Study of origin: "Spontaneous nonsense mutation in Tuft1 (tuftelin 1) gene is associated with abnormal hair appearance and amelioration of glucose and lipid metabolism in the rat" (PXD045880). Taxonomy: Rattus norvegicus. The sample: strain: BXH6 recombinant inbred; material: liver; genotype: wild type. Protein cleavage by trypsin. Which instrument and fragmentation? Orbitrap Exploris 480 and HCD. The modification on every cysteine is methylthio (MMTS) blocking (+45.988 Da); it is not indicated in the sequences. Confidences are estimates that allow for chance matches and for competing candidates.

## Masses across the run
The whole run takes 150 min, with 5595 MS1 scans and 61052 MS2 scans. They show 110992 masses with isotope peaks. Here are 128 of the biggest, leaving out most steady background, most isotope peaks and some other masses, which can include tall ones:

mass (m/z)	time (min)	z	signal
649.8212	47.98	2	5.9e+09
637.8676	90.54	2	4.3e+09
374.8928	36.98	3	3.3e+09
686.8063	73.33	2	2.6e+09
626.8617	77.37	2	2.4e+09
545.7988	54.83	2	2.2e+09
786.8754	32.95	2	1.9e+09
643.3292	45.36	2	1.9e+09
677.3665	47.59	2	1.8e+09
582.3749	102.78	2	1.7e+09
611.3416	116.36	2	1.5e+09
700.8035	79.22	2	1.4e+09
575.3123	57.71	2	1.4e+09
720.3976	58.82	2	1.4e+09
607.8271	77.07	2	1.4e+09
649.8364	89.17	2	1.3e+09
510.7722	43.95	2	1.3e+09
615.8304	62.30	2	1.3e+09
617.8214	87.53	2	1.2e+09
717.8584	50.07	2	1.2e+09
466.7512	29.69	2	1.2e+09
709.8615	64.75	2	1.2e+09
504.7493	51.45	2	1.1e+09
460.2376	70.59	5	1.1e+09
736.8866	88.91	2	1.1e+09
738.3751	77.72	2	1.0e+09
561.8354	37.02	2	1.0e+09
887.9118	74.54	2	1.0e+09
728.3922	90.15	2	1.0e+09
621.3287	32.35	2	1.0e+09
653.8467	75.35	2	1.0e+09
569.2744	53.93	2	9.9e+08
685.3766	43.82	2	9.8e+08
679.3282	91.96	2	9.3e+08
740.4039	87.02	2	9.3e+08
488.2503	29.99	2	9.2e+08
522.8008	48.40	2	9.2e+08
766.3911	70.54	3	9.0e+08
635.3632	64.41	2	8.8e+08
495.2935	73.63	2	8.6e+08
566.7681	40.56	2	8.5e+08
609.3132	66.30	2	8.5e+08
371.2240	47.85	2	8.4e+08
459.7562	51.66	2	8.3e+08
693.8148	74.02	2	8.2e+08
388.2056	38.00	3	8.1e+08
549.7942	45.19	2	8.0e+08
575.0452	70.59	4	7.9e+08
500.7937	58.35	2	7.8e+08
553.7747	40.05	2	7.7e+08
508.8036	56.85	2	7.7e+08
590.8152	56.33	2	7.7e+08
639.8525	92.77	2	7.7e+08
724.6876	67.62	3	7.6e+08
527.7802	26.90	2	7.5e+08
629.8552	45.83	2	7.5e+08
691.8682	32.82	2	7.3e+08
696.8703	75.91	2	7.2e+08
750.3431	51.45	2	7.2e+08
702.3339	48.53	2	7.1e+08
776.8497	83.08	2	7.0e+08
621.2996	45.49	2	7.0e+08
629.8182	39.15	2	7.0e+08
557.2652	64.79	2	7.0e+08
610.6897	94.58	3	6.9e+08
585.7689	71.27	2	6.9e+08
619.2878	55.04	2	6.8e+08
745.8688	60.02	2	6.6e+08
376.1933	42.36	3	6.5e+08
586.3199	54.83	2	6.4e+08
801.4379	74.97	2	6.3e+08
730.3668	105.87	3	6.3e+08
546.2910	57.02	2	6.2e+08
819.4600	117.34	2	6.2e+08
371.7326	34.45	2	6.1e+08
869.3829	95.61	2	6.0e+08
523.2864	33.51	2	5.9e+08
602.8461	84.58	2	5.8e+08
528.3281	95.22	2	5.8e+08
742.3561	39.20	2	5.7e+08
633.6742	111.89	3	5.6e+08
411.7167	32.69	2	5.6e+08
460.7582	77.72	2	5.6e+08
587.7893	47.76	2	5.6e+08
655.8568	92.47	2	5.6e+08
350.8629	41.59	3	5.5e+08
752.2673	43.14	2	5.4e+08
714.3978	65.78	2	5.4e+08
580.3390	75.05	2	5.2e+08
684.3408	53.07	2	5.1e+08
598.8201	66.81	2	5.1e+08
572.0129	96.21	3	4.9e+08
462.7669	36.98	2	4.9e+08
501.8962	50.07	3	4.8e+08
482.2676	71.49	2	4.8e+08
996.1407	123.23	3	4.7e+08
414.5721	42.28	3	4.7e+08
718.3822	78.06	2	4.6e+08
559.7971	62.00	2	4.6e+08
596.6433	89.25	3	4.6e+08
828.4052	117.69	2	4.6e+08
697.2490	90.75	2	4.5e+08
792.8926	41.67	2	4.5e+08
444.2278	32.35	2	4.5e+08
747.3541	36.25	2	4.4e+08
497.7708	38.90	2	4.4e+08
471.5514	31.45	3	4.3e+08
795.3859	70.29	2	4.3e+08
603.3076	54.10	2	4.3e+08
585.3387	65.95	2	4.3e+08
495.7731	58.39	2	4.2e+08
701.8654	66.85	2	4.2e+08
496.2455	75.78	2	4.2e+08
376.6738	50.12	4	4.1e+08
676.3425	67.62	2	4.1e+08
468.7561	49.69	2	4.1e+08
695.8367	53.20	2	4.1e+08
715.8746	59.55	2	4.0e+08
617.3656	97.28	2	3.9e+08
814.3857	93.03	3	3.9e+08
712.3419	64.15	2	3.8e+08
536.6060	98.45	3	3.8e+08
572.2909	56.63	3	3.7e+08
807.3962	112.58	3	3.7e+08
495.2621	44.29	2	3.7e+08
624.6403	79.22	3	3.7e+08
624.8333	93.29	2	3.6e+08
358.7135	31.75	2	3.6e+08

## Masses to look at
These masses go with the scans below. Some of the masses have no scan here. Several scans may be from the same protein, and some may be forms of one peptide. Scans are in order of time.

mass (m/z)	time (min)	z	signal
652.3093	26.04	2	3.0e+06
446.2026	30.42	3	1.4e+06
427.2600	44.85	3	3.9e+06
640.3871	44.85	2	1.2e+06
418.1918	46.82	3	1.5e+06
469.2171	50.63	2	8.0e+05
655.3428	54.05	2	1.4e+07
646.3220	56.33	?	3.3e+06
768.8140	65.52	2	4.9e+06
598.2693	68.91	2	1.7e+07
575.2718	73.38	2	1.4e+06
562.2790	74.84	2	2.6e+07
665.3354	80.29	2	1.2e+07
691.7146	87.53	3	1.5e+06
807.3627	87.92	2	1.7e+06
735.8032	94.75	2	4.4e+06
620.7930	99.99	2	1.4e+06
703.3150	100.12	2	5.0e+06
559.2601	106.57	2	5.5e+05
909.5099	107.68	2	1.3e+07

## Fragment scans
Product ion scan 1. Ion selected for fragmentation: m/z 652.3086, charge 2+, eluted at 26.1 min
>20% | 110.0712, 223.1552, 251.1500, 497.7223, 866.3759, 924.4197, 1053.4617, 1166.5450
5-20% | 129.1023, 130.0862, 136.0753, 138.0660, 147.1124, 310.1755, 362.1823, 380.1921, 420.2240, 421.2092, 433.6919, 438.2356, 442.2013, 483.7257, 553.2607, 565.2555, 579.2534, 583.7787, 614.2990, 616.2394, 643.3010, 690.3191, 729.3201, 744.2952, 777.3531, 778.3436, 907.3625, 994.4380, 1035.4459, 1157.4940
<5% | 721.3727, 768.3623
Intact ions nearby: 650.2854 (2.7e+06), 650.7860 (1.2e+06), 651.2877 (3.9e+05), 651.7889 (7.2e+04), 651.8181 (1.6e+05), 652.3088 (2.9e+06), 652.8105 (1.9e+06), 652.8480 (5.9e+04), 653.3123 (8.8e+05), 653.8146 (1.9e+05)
Peptide matches:
1. HLEFSHDQYK (near certain)
Source protein: N-acetylneuraminate-9-phosphate synthase (Nans, A0A8I6GKW3)
Peak annotations: {"y1": 147.1124, "y2": 310.1755, "y3": 438.2356, "y4": 553.2607, "y5": 690.3191, "y6": 777.3531, "y7": 924.4197, "y8": 1053.4617, "y9": 1166.5450, "y9^2": 583.7787, "b2": 251.1500, "b3": 380.1921, "b7": 866.3759, "b7^2": 433.6919, "b8": 994.4380, "b8^2": 497.7223, "b9": 1157.4940, "b9^2": 579.2534, "y1-H2O": 129.1023, "y1-NH3": 130.0862, "y3-H2O": 420.2240, "y3-NH3": 421.2092, "y8-H2O": 1035.4459, "b3-H2O": 362.1823, "a2": 223.1552, "parent-H2O^2": 643.3010, "Imm-H": 110.0712, "Imm-Y": 136.0753}

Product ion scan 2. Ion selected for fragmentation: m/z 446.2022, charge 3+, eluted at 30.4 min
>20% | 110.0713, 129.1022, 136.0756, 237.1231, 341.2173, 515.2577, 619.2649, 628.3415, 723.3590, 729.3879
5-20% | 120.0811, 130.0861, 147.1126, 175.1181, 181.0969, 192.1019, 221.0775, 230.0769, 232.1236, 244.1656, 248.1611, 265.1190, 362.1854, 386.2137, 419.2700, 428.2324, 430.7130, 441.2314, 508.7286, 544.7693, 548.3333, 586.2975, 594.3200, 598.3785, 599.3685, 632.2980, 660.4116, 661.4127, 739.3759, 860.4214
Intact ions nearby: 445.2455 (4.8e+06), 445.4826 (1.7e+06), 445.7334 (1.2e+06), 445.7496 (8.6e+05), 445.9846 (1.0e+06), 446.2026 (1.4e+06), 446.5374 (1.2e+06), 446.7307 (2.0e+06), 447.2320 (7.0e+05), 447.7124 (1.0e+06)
Peptide matches:
1. VCVEHHTFYR (near certain)
Source protein: Erythrocyte membrane protein band 4.1-like 2 (Epb41l2, A0A0G2K162)
Peak annotations: {"y1": 175.1181, "y4": 586.2975, "y5": 723.3590, "y5^2": 362.1854, "y6": 860.4214, "y6^2": 430.7130, "y8^2": 544.7693, "y9^2": 619.2649, "a2": 221.0775, "Imm-H": 110.0713, "Imm-F": 120.0811, "Imm-Y": 136.0756}

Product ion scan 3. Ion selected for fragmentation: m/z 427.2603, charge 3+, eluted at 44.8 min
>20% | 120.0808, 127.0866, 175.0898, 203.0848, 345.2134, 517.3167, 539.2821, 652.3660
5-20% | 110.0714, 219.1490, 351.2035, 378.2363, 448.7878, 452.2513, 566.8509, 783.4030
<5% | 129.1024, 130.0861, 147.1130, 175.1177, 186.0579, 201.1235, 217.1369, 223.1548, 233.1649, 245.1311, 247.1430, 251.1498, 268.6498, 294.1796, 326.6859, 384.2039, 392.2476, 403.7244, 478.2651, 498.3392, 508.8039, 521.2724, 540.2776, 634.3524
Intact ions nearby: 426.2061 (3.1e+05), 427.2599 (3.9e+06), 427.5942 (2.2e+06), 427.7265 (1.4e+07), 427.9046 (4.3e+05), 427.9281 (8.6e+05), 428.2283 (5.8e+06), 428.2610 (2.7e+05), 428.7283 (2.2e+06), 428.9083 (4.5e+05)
Peptide matches:
1. FVHIERPILR (near certain)
Source protein: Aspartyl aminopeptidase (Dnpep, A6JW17)
Peak annotations: {"y1": 175.1177, "y4": 498.3392, "y6^2": 392.2476, "y7^2": 448.7878, "y8^2": 517.3167, "y8^3": 345.2134, "y9^2": 566.8509, "y9^3": 378.2363, "b2": 247.1430, "b3": 384.2039, "y8-NH3^2": 508.8039, "a2": 219.1490, "Imm-H": 110.0714, "Imm-F": 120.0808}

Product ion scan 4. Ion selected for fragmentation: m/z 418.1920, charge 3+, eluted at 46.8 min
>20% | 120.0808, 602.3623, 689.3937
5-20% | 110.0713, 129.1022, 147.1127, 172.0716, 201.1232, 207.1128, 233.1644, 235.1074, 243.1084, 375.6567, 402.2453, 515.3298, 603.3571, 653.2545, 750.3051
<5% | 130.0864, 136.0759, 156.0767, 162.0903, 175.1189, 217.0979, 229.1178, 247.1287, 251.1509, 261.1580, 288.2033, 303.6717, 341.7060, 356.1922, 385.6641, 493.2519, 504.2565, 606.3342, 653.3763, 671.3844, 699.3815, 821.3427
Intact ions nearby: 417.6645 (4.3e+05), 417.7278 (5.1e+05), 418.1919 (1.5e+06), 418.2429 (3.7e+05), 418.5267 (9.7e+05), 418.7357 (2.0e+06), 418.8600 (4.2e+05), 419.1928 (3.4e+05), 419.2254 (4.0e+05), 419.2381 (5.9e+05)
Peptide matches:
1. FLGNAPCGHYK (near certain)
Source protein: Large ribosomal subunit protein mL46 (Mrpl46, Q5RK00)
Peak annotations: {"y1": 147.1127, "y4": 504.2565, "y5": 653.2545, "y6": 750.3051, "y6^2": 375.6567, "y7": 821.3427, "b2": 261.1580, "y1-H2O": 129.1022, "y1-NH3": 130.0864, "a2": 233.1644, "int GN": 172.0716, "int GNA": 243.1084, "int LGNA": 356.1922, "Imm-H": 110.0713, "Imm-F": 120.0808, "Imm-Y": 136.0759}

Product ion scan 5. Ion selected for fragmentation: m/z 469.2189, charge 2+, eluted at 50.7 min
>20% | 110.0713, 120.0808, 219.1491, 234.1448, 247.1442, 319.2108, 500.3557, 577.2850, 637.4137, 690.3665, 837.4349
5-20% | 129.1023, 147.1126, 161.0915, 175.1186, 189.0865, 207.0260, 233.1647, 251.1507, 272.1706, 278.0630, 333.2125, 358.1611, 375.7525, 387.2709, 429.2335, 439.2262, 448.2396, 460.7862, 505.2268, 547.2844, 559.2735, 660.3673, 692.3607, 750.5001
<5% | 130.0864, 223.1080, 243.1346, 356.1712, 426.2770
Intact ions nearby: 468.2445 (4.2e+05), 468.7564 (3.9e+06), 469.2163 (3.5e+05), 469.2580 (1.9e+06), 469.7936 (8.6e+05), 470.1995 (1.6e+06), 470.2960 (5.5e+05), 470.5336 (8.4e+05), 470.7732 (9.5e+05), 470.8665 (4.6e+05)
Peptide matches:
1. CGALSIGDR (very likely)
Source protein: Amyloid-beta A4 precursor protein-binding family A member 3 (Apba3, O70248)
Peak annotations: {"y1": 175.1186, "y5": 547.2844, "y6": 660.3673, "b2": 207.0260, "b3": 278.0630}
Probably mixed in: STLHLVLR/2 at m/z 469.79, with b2 189.0865, y3 387.2709, y4 500.3557, y5 637.4137, y6 750.5001

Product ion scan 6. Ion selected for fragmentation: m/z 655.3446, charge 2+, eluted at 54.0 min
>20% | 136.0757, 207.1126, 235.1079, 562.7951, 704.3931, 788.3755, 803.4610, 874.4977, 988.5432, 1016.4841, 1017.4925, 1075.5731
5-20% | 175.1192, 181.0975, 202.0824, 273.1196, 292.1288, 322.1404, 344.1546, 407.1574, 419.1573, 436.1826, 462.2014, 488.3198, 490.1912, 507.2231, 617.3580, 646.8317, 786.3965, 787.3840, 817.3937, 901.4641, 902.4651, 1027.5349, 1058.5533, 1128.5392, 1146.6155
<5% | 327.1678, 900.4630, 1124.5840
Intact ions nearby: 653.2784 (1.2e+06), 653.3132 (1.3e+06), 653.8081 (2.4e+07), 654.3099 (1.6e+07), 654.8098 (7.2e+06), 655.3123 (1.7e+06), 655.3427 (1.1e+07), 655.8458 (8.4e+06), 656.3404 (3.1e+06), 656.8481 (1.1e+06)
Peptide matches:
1. YASNAVSESLIR (near certain)
Source protein: Aspartyl aminopeptidase (Dnpep, A6JW17)
Peak annotations: {"y1": 175.1192, "y4": 488.3198, "y5": 617.3580, "y6": 704.3931, "y7": 803.4610, "y8": 874.4977, "y9": 988.5432, "y10": 1075.5731, "y11": 1146.6155, "b2": 235.1079, "b3": 322.1404, "b4": 436.1826, "b5": 507.2231, "y10-NH3": 1058.5533, "b4-NH3": 419.1573, "b5-NH3": 490.1912, "a2": 207.1126, "parent-NH3^2": 646.8317, "int SN": 202.0824, "int ASN": 273.1196, "int ASNA": 344.1546, "Imm-Y": 136.0757}

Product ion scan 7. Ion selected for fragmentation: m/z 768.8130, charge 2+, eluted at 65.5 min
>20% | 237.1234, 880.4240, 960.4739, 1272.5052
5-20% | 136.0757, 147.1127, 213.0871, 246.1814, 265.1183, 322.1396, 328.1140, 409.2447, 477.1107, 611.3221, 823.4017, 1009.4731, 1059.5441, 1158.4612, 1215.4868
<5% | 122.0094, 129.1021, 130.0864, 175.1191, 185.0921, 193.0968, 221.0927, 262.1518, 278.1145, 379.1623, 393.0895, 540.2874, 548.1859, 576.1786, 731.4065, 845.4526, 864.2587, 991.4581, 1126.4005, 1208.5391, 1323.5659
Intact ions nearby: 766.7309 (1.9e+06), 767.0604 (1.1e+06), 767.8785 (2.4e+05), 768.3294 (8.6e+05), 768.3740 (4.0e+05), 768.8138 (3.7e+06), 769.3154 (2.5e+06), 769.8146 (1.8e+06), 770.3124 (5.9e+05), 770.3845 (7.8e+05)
Peptide matches:
1. TYGGCEGPDAMYVK (near certain)
Source protein: Elongin-C (Eloc, P83941)
Peak annotations: {"y1": 147.1127, "y2": 246.1814, "y3": 409.2447, "y4": 540.2874, "y5": 611.3221, "y7": 823.4017, "y8": 880.4240, "y9": 1009.4731, "y10": 1158.4612, "y11": 1215.4868, "y12": 1272.5052, "b2": 265.1183, "b3": 322.1396, "b4": 379.1623, "y1-H2O": 129.1021, "y1-NH3": 130.0864, "y9-H2O": 991.4581, "a2": 237.1234, "int PD-CO": 185.0921, "int YG-CO": 193.0968, "int PD": 213.0871, "int YG": 221.0927, "int YGG": 278.1145, "int GGCE": 393.0895, "Imm-Y": 136.0757}

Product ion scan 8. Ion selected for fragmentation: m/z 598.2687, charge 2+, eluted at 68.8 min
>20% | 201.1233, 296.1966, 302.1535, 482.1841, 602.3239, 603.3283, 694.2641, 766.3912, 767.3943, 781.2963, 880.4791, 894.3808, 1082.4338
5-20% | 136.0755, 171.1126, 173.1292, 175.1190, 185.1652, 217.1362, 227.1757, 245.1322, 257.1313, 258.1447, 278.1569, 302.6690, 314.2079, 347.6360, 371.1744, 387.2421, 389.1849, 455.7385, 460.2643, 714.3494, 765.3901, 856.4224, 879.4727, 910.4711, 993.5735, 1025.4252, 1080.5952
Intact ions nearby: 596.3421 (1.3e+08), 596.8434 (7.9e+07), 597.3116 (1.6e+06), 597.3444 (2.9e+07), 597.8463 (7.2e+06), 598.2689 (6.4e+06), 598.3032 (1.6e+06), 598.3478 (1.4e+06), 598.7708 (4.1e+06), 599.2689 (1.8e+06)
Peptide matches:
1. LGMLSPDGTCR (near certain)
Source protein: Fatty acid synthase (Fasn, P12785)
Peak annotations: {"y1": 175.1190, "y4": 482.1841, "y6": 694.2641, "y6^2": 347.6360, "y7": 781.2963, "y8": 894.3808, "y9": 1025.4252, "y10": 1082.4338, "b2": 171.1126, "b3": 302.1535, "b7": 714.3494, "int LS-CO": 173.1292, "int LS": 201.1233, "int ML-CO": 217.1362, "int ML": 245.1322, "int GMLS": 389.1849}

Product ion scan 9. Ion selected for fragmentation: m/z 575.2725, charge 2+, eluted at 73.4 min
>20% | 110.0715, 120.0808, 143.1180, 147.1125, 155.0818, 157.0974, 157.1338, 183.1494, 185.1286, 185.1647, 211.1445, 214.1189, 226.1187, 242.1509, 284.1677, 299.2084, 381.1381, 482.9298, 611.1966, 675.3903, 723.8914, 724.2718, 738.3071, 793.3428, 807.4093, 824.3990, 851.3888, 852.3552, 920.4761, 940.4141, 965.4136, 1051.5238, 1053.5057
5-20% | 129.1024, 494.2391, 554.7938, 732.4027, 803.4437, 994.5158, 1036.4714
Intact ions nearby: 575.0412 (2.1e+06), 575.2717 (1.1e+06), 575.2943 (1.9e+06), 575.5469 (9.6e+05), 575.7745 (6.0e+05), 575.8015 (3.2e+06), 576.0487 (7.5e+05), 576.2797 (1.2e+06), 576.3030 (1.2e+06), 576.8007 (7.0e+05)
Peptide matches:
1. IALQLDDGCR (near certain)
Source protein: Tether containing UBX domain for GLUT4 (Aspscr1, A6HLH6)
Peak annotations: {"y3": 381.1381, "y5": 611.1966, "y6": 724.2718, "y8": 965.4136, "y9": 1036.4714, "b2": 185.1286, "a2": 157.1338}

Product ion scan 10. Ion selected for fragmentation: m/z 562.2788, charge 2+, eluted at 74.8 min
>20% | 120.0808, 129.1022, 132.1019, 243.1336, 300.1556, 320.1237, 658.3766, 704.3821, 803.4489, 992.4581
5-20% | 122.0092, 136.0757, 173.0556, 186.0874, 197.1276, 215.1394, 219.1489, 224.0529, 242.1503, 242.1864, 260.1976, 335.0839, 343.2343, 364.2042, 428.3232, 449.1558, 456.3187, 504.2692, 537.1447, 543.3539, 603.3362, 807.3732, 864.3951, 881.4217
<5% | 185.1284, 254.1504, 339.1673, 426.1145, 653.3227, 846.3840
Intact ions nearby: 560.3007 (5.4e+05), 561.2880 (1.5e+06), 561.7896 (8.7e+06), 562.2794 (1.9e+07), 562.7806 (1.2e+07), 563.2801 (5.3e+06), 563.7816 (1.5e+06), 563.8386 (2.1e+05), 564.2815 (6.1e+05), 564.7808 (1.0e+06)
Peptide matches:
1. KITISDCGQL (near certain)
Source protein: Peptidyl-prolyl cis-trans isomerase A (Ppia, P10111)
Peak annotations: {"y1": 132.1019, "b2": 242.1864, "b3": 343.2343, "b4": 456.3187, "b5": 543.3539, "b6": 658.3766, "b7": 807.3732, "b8": 864.3951, "b9": 992.4581, "y2-H2O": 242.1503, "y2-NH3": 243.1336, "y3-NH3": 300.1556, "y4-NH3": 449.1558, "b8-H2O": 846.3840, "a4": 428.3232, "int CGQ": 335.0839}

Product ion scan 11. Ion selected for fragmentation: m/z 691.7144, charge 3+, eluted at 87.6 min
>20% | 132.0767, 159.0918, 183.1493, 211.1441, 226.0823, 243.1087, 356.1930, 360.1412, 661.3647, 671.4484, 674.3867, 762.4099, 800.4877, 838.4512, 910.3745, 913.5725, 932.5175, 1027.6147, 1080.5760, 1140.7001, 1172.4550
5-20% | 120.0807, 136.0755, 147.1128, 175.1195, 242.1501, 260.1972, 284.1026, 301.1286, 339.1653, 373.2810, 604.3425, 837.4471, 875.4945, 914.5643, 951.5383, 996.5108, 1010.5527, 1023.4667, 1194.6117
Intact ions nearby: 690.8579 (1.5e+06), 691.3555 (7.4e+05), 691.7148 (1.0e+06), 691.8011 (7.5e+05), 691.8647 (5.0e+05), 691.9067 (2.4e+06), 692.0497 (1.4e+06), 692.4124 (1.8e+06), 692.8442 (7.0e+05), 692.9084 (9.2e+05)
Peptide matches:
1. AALQNTTLQSLGLTGGSATIR (very likely)
Source protein: Tether containing UBX domain for GLUT4 (Aspscr1, A6HLH6)
Peak annotations: {"y1": 175.1195, "y6": 604.3425, "y7": 661.3647, "y8": 762.4099, "y9": 875.4945, "y10": 932.5175}
Probably mixed in: NQLNLEANILLK/2 at m/z 691.91, with y1 147.1128, b2 243.1087, y2 260.1972, b3 356.1930, y3 373.2810, y6 671.4484, y7 800.4877, y8 913.5725, y9 1027.6147, y10 1140.7001

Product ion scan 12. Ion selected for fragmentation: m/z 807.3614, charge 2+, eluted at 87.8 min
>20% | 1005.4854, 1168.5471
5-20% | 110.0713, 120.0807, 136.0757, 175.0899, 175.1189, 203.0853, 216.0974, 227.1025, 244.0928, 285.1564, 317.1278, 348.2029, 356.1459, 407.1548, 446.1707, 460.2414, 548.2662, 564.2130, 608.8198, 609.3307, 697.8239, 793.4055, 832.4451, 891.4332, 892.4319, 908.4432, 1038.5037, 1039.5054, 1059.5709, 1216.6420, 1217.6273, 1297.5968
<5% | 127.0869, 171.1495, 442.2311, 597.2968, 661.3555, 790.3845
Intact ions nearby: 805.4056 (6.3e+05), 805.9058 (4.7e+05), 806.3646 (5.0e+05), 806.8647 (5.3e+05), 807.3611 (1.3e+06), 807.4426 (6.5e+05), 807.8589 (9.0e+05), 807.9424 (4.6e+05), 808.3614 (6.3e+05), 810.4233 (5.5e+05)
Peptide matches:
1. AMNEYPDSCAVLVR (near certain)
Source protein: Methylthioribulose-1-phosphate dehydratase (Apip, D3ZUI1)
Peak annotations: {"y1": 175.1189, "y7": 793.4055, "y9": 1005.4854, "y10": 1168.5471, "y11": 1297.5968, "b2": 203.0853, "b3": 317.1278, "b4": 446.1707, "a2": 175.0899, "int NE-CO": 216.0974, "int NE": 244.0928, "int NEY": 407.1548, "Imm-Y": 136.0757}

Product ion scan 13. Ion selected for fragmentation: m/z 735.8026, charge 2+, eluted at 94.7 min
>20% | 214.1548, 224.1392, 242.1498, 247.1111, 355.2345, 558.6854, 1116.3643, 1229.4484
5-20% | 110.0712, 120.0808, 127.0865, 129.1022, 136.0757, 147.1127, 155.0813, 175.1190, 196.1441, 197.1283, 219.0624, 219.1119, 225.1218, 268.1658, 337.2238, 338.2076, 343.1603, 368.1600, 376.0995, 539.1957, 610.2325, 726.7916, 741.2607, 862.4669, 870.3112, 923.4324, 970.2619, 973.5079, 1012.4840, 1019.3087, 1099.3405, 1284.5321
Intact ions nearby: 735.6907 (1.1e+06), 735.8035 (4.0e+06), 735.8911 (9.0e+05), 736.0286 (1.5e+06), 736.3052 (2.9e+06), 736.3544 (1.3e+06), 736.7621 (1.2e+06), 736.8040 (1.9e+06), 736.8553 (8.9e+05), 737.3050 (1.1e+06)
Peptide matches:
1. QLLPCEMACNEK (near certain)
Source protein: N-acetylneuraminate-9-phosphate synthase (Nans, A0A8I6GKW3)
Peak annotations: {"y1": 147.1127, "y4": 539.1957, "y5": 610.2325, "y7": 870.3112, "y8": 1019.3087, "y9": 1116.3643, "y9^2": 558.6854, "y10": 1229.4484, "b2": 242.1498, "b3": 355.2345, "y1-H2O": 129.1022, "y9-NH3": 1099.3405, "b2-H2O": 224.1392, "b2-NH3": 225.1218, "b3-H2O": 337.2238, "b3-NH3": 338.2076, "a2": 214.1548, "parent-H2O^2": 726.7916, "int PCE": 376.0995}

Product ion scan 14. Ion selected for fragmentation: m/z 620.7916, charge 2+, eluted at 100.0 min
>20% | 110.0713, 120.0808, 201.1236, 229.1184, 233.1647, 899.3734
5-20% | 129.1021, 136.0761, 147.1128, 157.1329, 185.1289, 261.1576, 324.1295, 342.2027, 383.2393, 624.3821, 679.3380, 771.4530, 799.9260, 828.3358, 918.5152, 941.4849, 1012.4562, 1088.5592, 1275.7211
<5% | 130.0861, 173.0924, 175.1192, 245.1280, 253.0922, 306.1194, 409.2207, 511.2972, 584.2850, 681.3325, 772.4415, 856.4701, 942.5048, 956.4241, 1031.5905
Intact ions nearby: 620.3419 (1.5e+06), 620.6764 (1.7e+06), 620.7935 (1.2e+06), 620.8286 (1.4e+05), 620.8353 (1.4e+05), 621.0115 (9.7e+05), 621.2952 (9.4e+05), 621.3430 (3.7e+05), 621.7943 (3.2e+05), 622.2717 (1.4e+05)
Peptide matches:
1. DIIACGFDVNK (near certain)
Source protein: Tryptophan--tRNA ligase, cytoplasmic (Wars1, Q6P7B0)
Peak annotations: {"y1": 147.1128, "y2": 261.1576, "y6": 679.3380, "y7": 828.3358, "y8": 899.3734, "y9": 1012.4562, "b2": 229.1184, "b3": 342.2027, "y1-H2O": 129.1021, "y1-NH3": 130.0861, "a2": 201.1236, "int IA-CO": 157.1329, "int IA": 185.1289, "Imm-F": 120.0808}

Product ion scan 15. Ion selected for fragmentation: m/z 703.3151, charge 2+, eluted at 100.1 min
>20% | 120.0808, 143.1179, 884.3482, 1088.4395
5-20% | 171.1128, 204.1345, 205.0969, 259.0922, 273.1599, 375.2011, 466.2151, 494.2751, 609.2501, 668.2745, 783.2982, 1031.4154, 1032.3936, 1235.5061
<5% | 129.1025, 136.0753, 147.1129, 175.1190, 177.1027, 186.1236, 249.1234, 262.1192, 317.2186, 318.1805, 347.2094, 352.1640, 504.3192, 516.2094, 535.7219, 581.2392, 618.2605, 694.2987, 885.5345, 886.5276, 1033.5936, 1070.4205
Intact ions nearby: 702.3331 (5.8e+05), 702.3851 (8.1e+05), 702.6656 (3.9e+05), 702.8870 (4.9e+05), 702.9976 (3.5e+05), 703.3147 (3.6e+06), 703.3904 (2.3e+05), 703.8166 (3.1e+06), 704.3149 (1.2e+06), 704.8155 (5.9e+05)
Peptide matches:
1. GIFGFTDSDCIGK (near certain)
Source protein: Tryptophan--tRNA ligase, cytoplasmic (Wars1, Q6P7B0)
Peak annotations: {"y1": 147.1129, "y2": 204.1345, "y3": 317.2186, "y4": 466.2151, "y5": 581.2392, "y6": 668.2745, "y7": 783.2982, "y8": 884.3482, "y9": 1031.4154, "y9^2": 516.2094, "y10": 1088.4395, "y11": 1235.5061, "y11^2": 618.2605, "b2": 171.1128, "b3": 318.1805, "b4": 375.2011, "y1-H2O": 129.1025, "y2-H2O": 186.1236, "y10-H2O": 1070.4205, "y10-H2O^2": 535.7219, "y11-H2O^2": 609.2501, "a2": 143.1179, "a4": 347.2094, "parent-H2O^2": 694.2987, "int FG-CO": 177.1027, "int FG": 205.0969, "int FT": 249.1234, "int FGF": 352.1640, "Imm-F": 120.0808}

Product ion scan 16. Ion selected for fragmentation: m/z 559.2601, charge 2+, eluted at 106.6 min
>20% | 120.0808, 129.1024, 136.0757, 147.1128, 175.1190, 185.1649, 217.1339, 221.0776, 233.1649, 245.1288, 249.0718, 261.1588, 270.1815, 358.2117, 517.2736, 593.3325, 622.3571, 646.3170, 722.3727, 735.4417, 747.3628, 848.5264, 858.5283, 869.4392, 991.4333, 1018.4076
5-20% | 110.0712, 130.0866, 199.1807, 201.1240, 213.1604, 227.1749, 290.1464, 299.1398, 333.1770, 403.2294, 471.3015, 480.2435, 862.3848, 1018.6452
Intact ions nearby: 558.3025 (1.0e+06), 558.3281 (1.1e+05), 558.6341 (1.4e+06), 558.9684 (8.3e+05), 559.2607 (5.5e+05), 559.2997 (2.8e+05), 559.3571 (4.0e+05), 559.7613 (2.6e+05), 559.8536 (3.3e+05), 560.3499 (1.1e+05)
Peptide matches:
1. VCFELFADK (near certain)
Source protein: Peptidyl-prolyl cis-trans isomerase A (Ppia, P10111)
Peak annotations: {"y1": 147.1128, "y3": 333.1770, "y4": 480.2435, "y5": 593.3325, "y6": 722.3727, "y7": 869.4392, "b2": 249.0718, "y1-H2O": 129.1024, "y1-NH3": 130.0866, "a2": 221.0776, "Imm-F": 120.0808}

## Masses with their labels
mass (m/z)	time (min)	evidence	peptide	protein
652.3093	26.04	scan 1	HLEFSHDQYK	Nans
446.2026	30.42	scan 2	VCVEHHTFYR	Epb41l2
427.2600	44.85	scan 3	FVHIERPILR	Dnpep
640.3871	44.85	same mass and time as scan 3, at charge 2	FVHIERPILR	Dnpep
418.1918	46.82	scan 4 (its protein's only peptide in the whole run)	FLGNAPCGHYK	Mrpl46 (rests on one peptide)
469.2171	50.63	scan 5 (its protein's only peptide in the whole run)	CGALSIGDR	Apba3 (rests on one peptide)
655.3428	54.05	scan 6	YASNAVSESLIR	Dnpep
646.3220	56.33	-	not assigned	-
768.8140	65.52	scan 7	TYGGCEGPDAMYVK	Eloc
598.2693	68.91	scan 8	LGMLSPDGTCR	Fasn
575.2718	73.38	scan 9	IALQLDDGCR	Aspscr1
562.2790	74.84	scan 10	KITISDCGQL	Ppia
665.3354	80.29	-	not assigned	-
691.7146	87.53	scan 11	AALQNTTLQSLGLTGGSATIR	Aspscr1
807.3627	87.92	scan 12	AMNEYPDSCAVLVR	Apip
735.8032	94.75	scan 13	QLLPCEMACNEK	Nans
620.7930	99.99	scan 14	DIIACGFDVNK	Wars1
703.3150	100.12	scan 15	GIFGFTDSDCIGK	Wars1
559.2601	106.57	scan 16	VCFELFADK	Ppia
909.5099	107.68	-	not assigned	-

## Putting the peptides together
- Scans 1 and 13: 2 peptides of N-acetylneuraminate-9-phosphate synthase (Nans, A0A8I6GKW3). These scans cover residues 87-96 and 279-290 of its 363 residues.
- Scans 3 and 6: 2 peptides of Aspartyl aminopeptidase (Dnpep, A6JW17). These scans cover residues 159-168 and 386-397 of its 480 residues.
- Scans 9 and 11: 2 peptides of Tether containing UBX domain for GLUT4 (Aspscr1, A6HLH6). These scans cover residues 94-103 and 149-169 of its 575 residues.
- Scans 10 and 16: 2 peptides of Peptidyl-prolyl cis-trans isomerase A (Ppia, P10111). These scans cover residues 20-28 and 155-164 of its 164 residues.
- Scans 14 and 15: 2 peptides of Tryptophan--tRNA ligase, cytoplasmic (Wars1, Q6P7B0). These scans cover residues 225-235 and 269-281 of its 481 residues.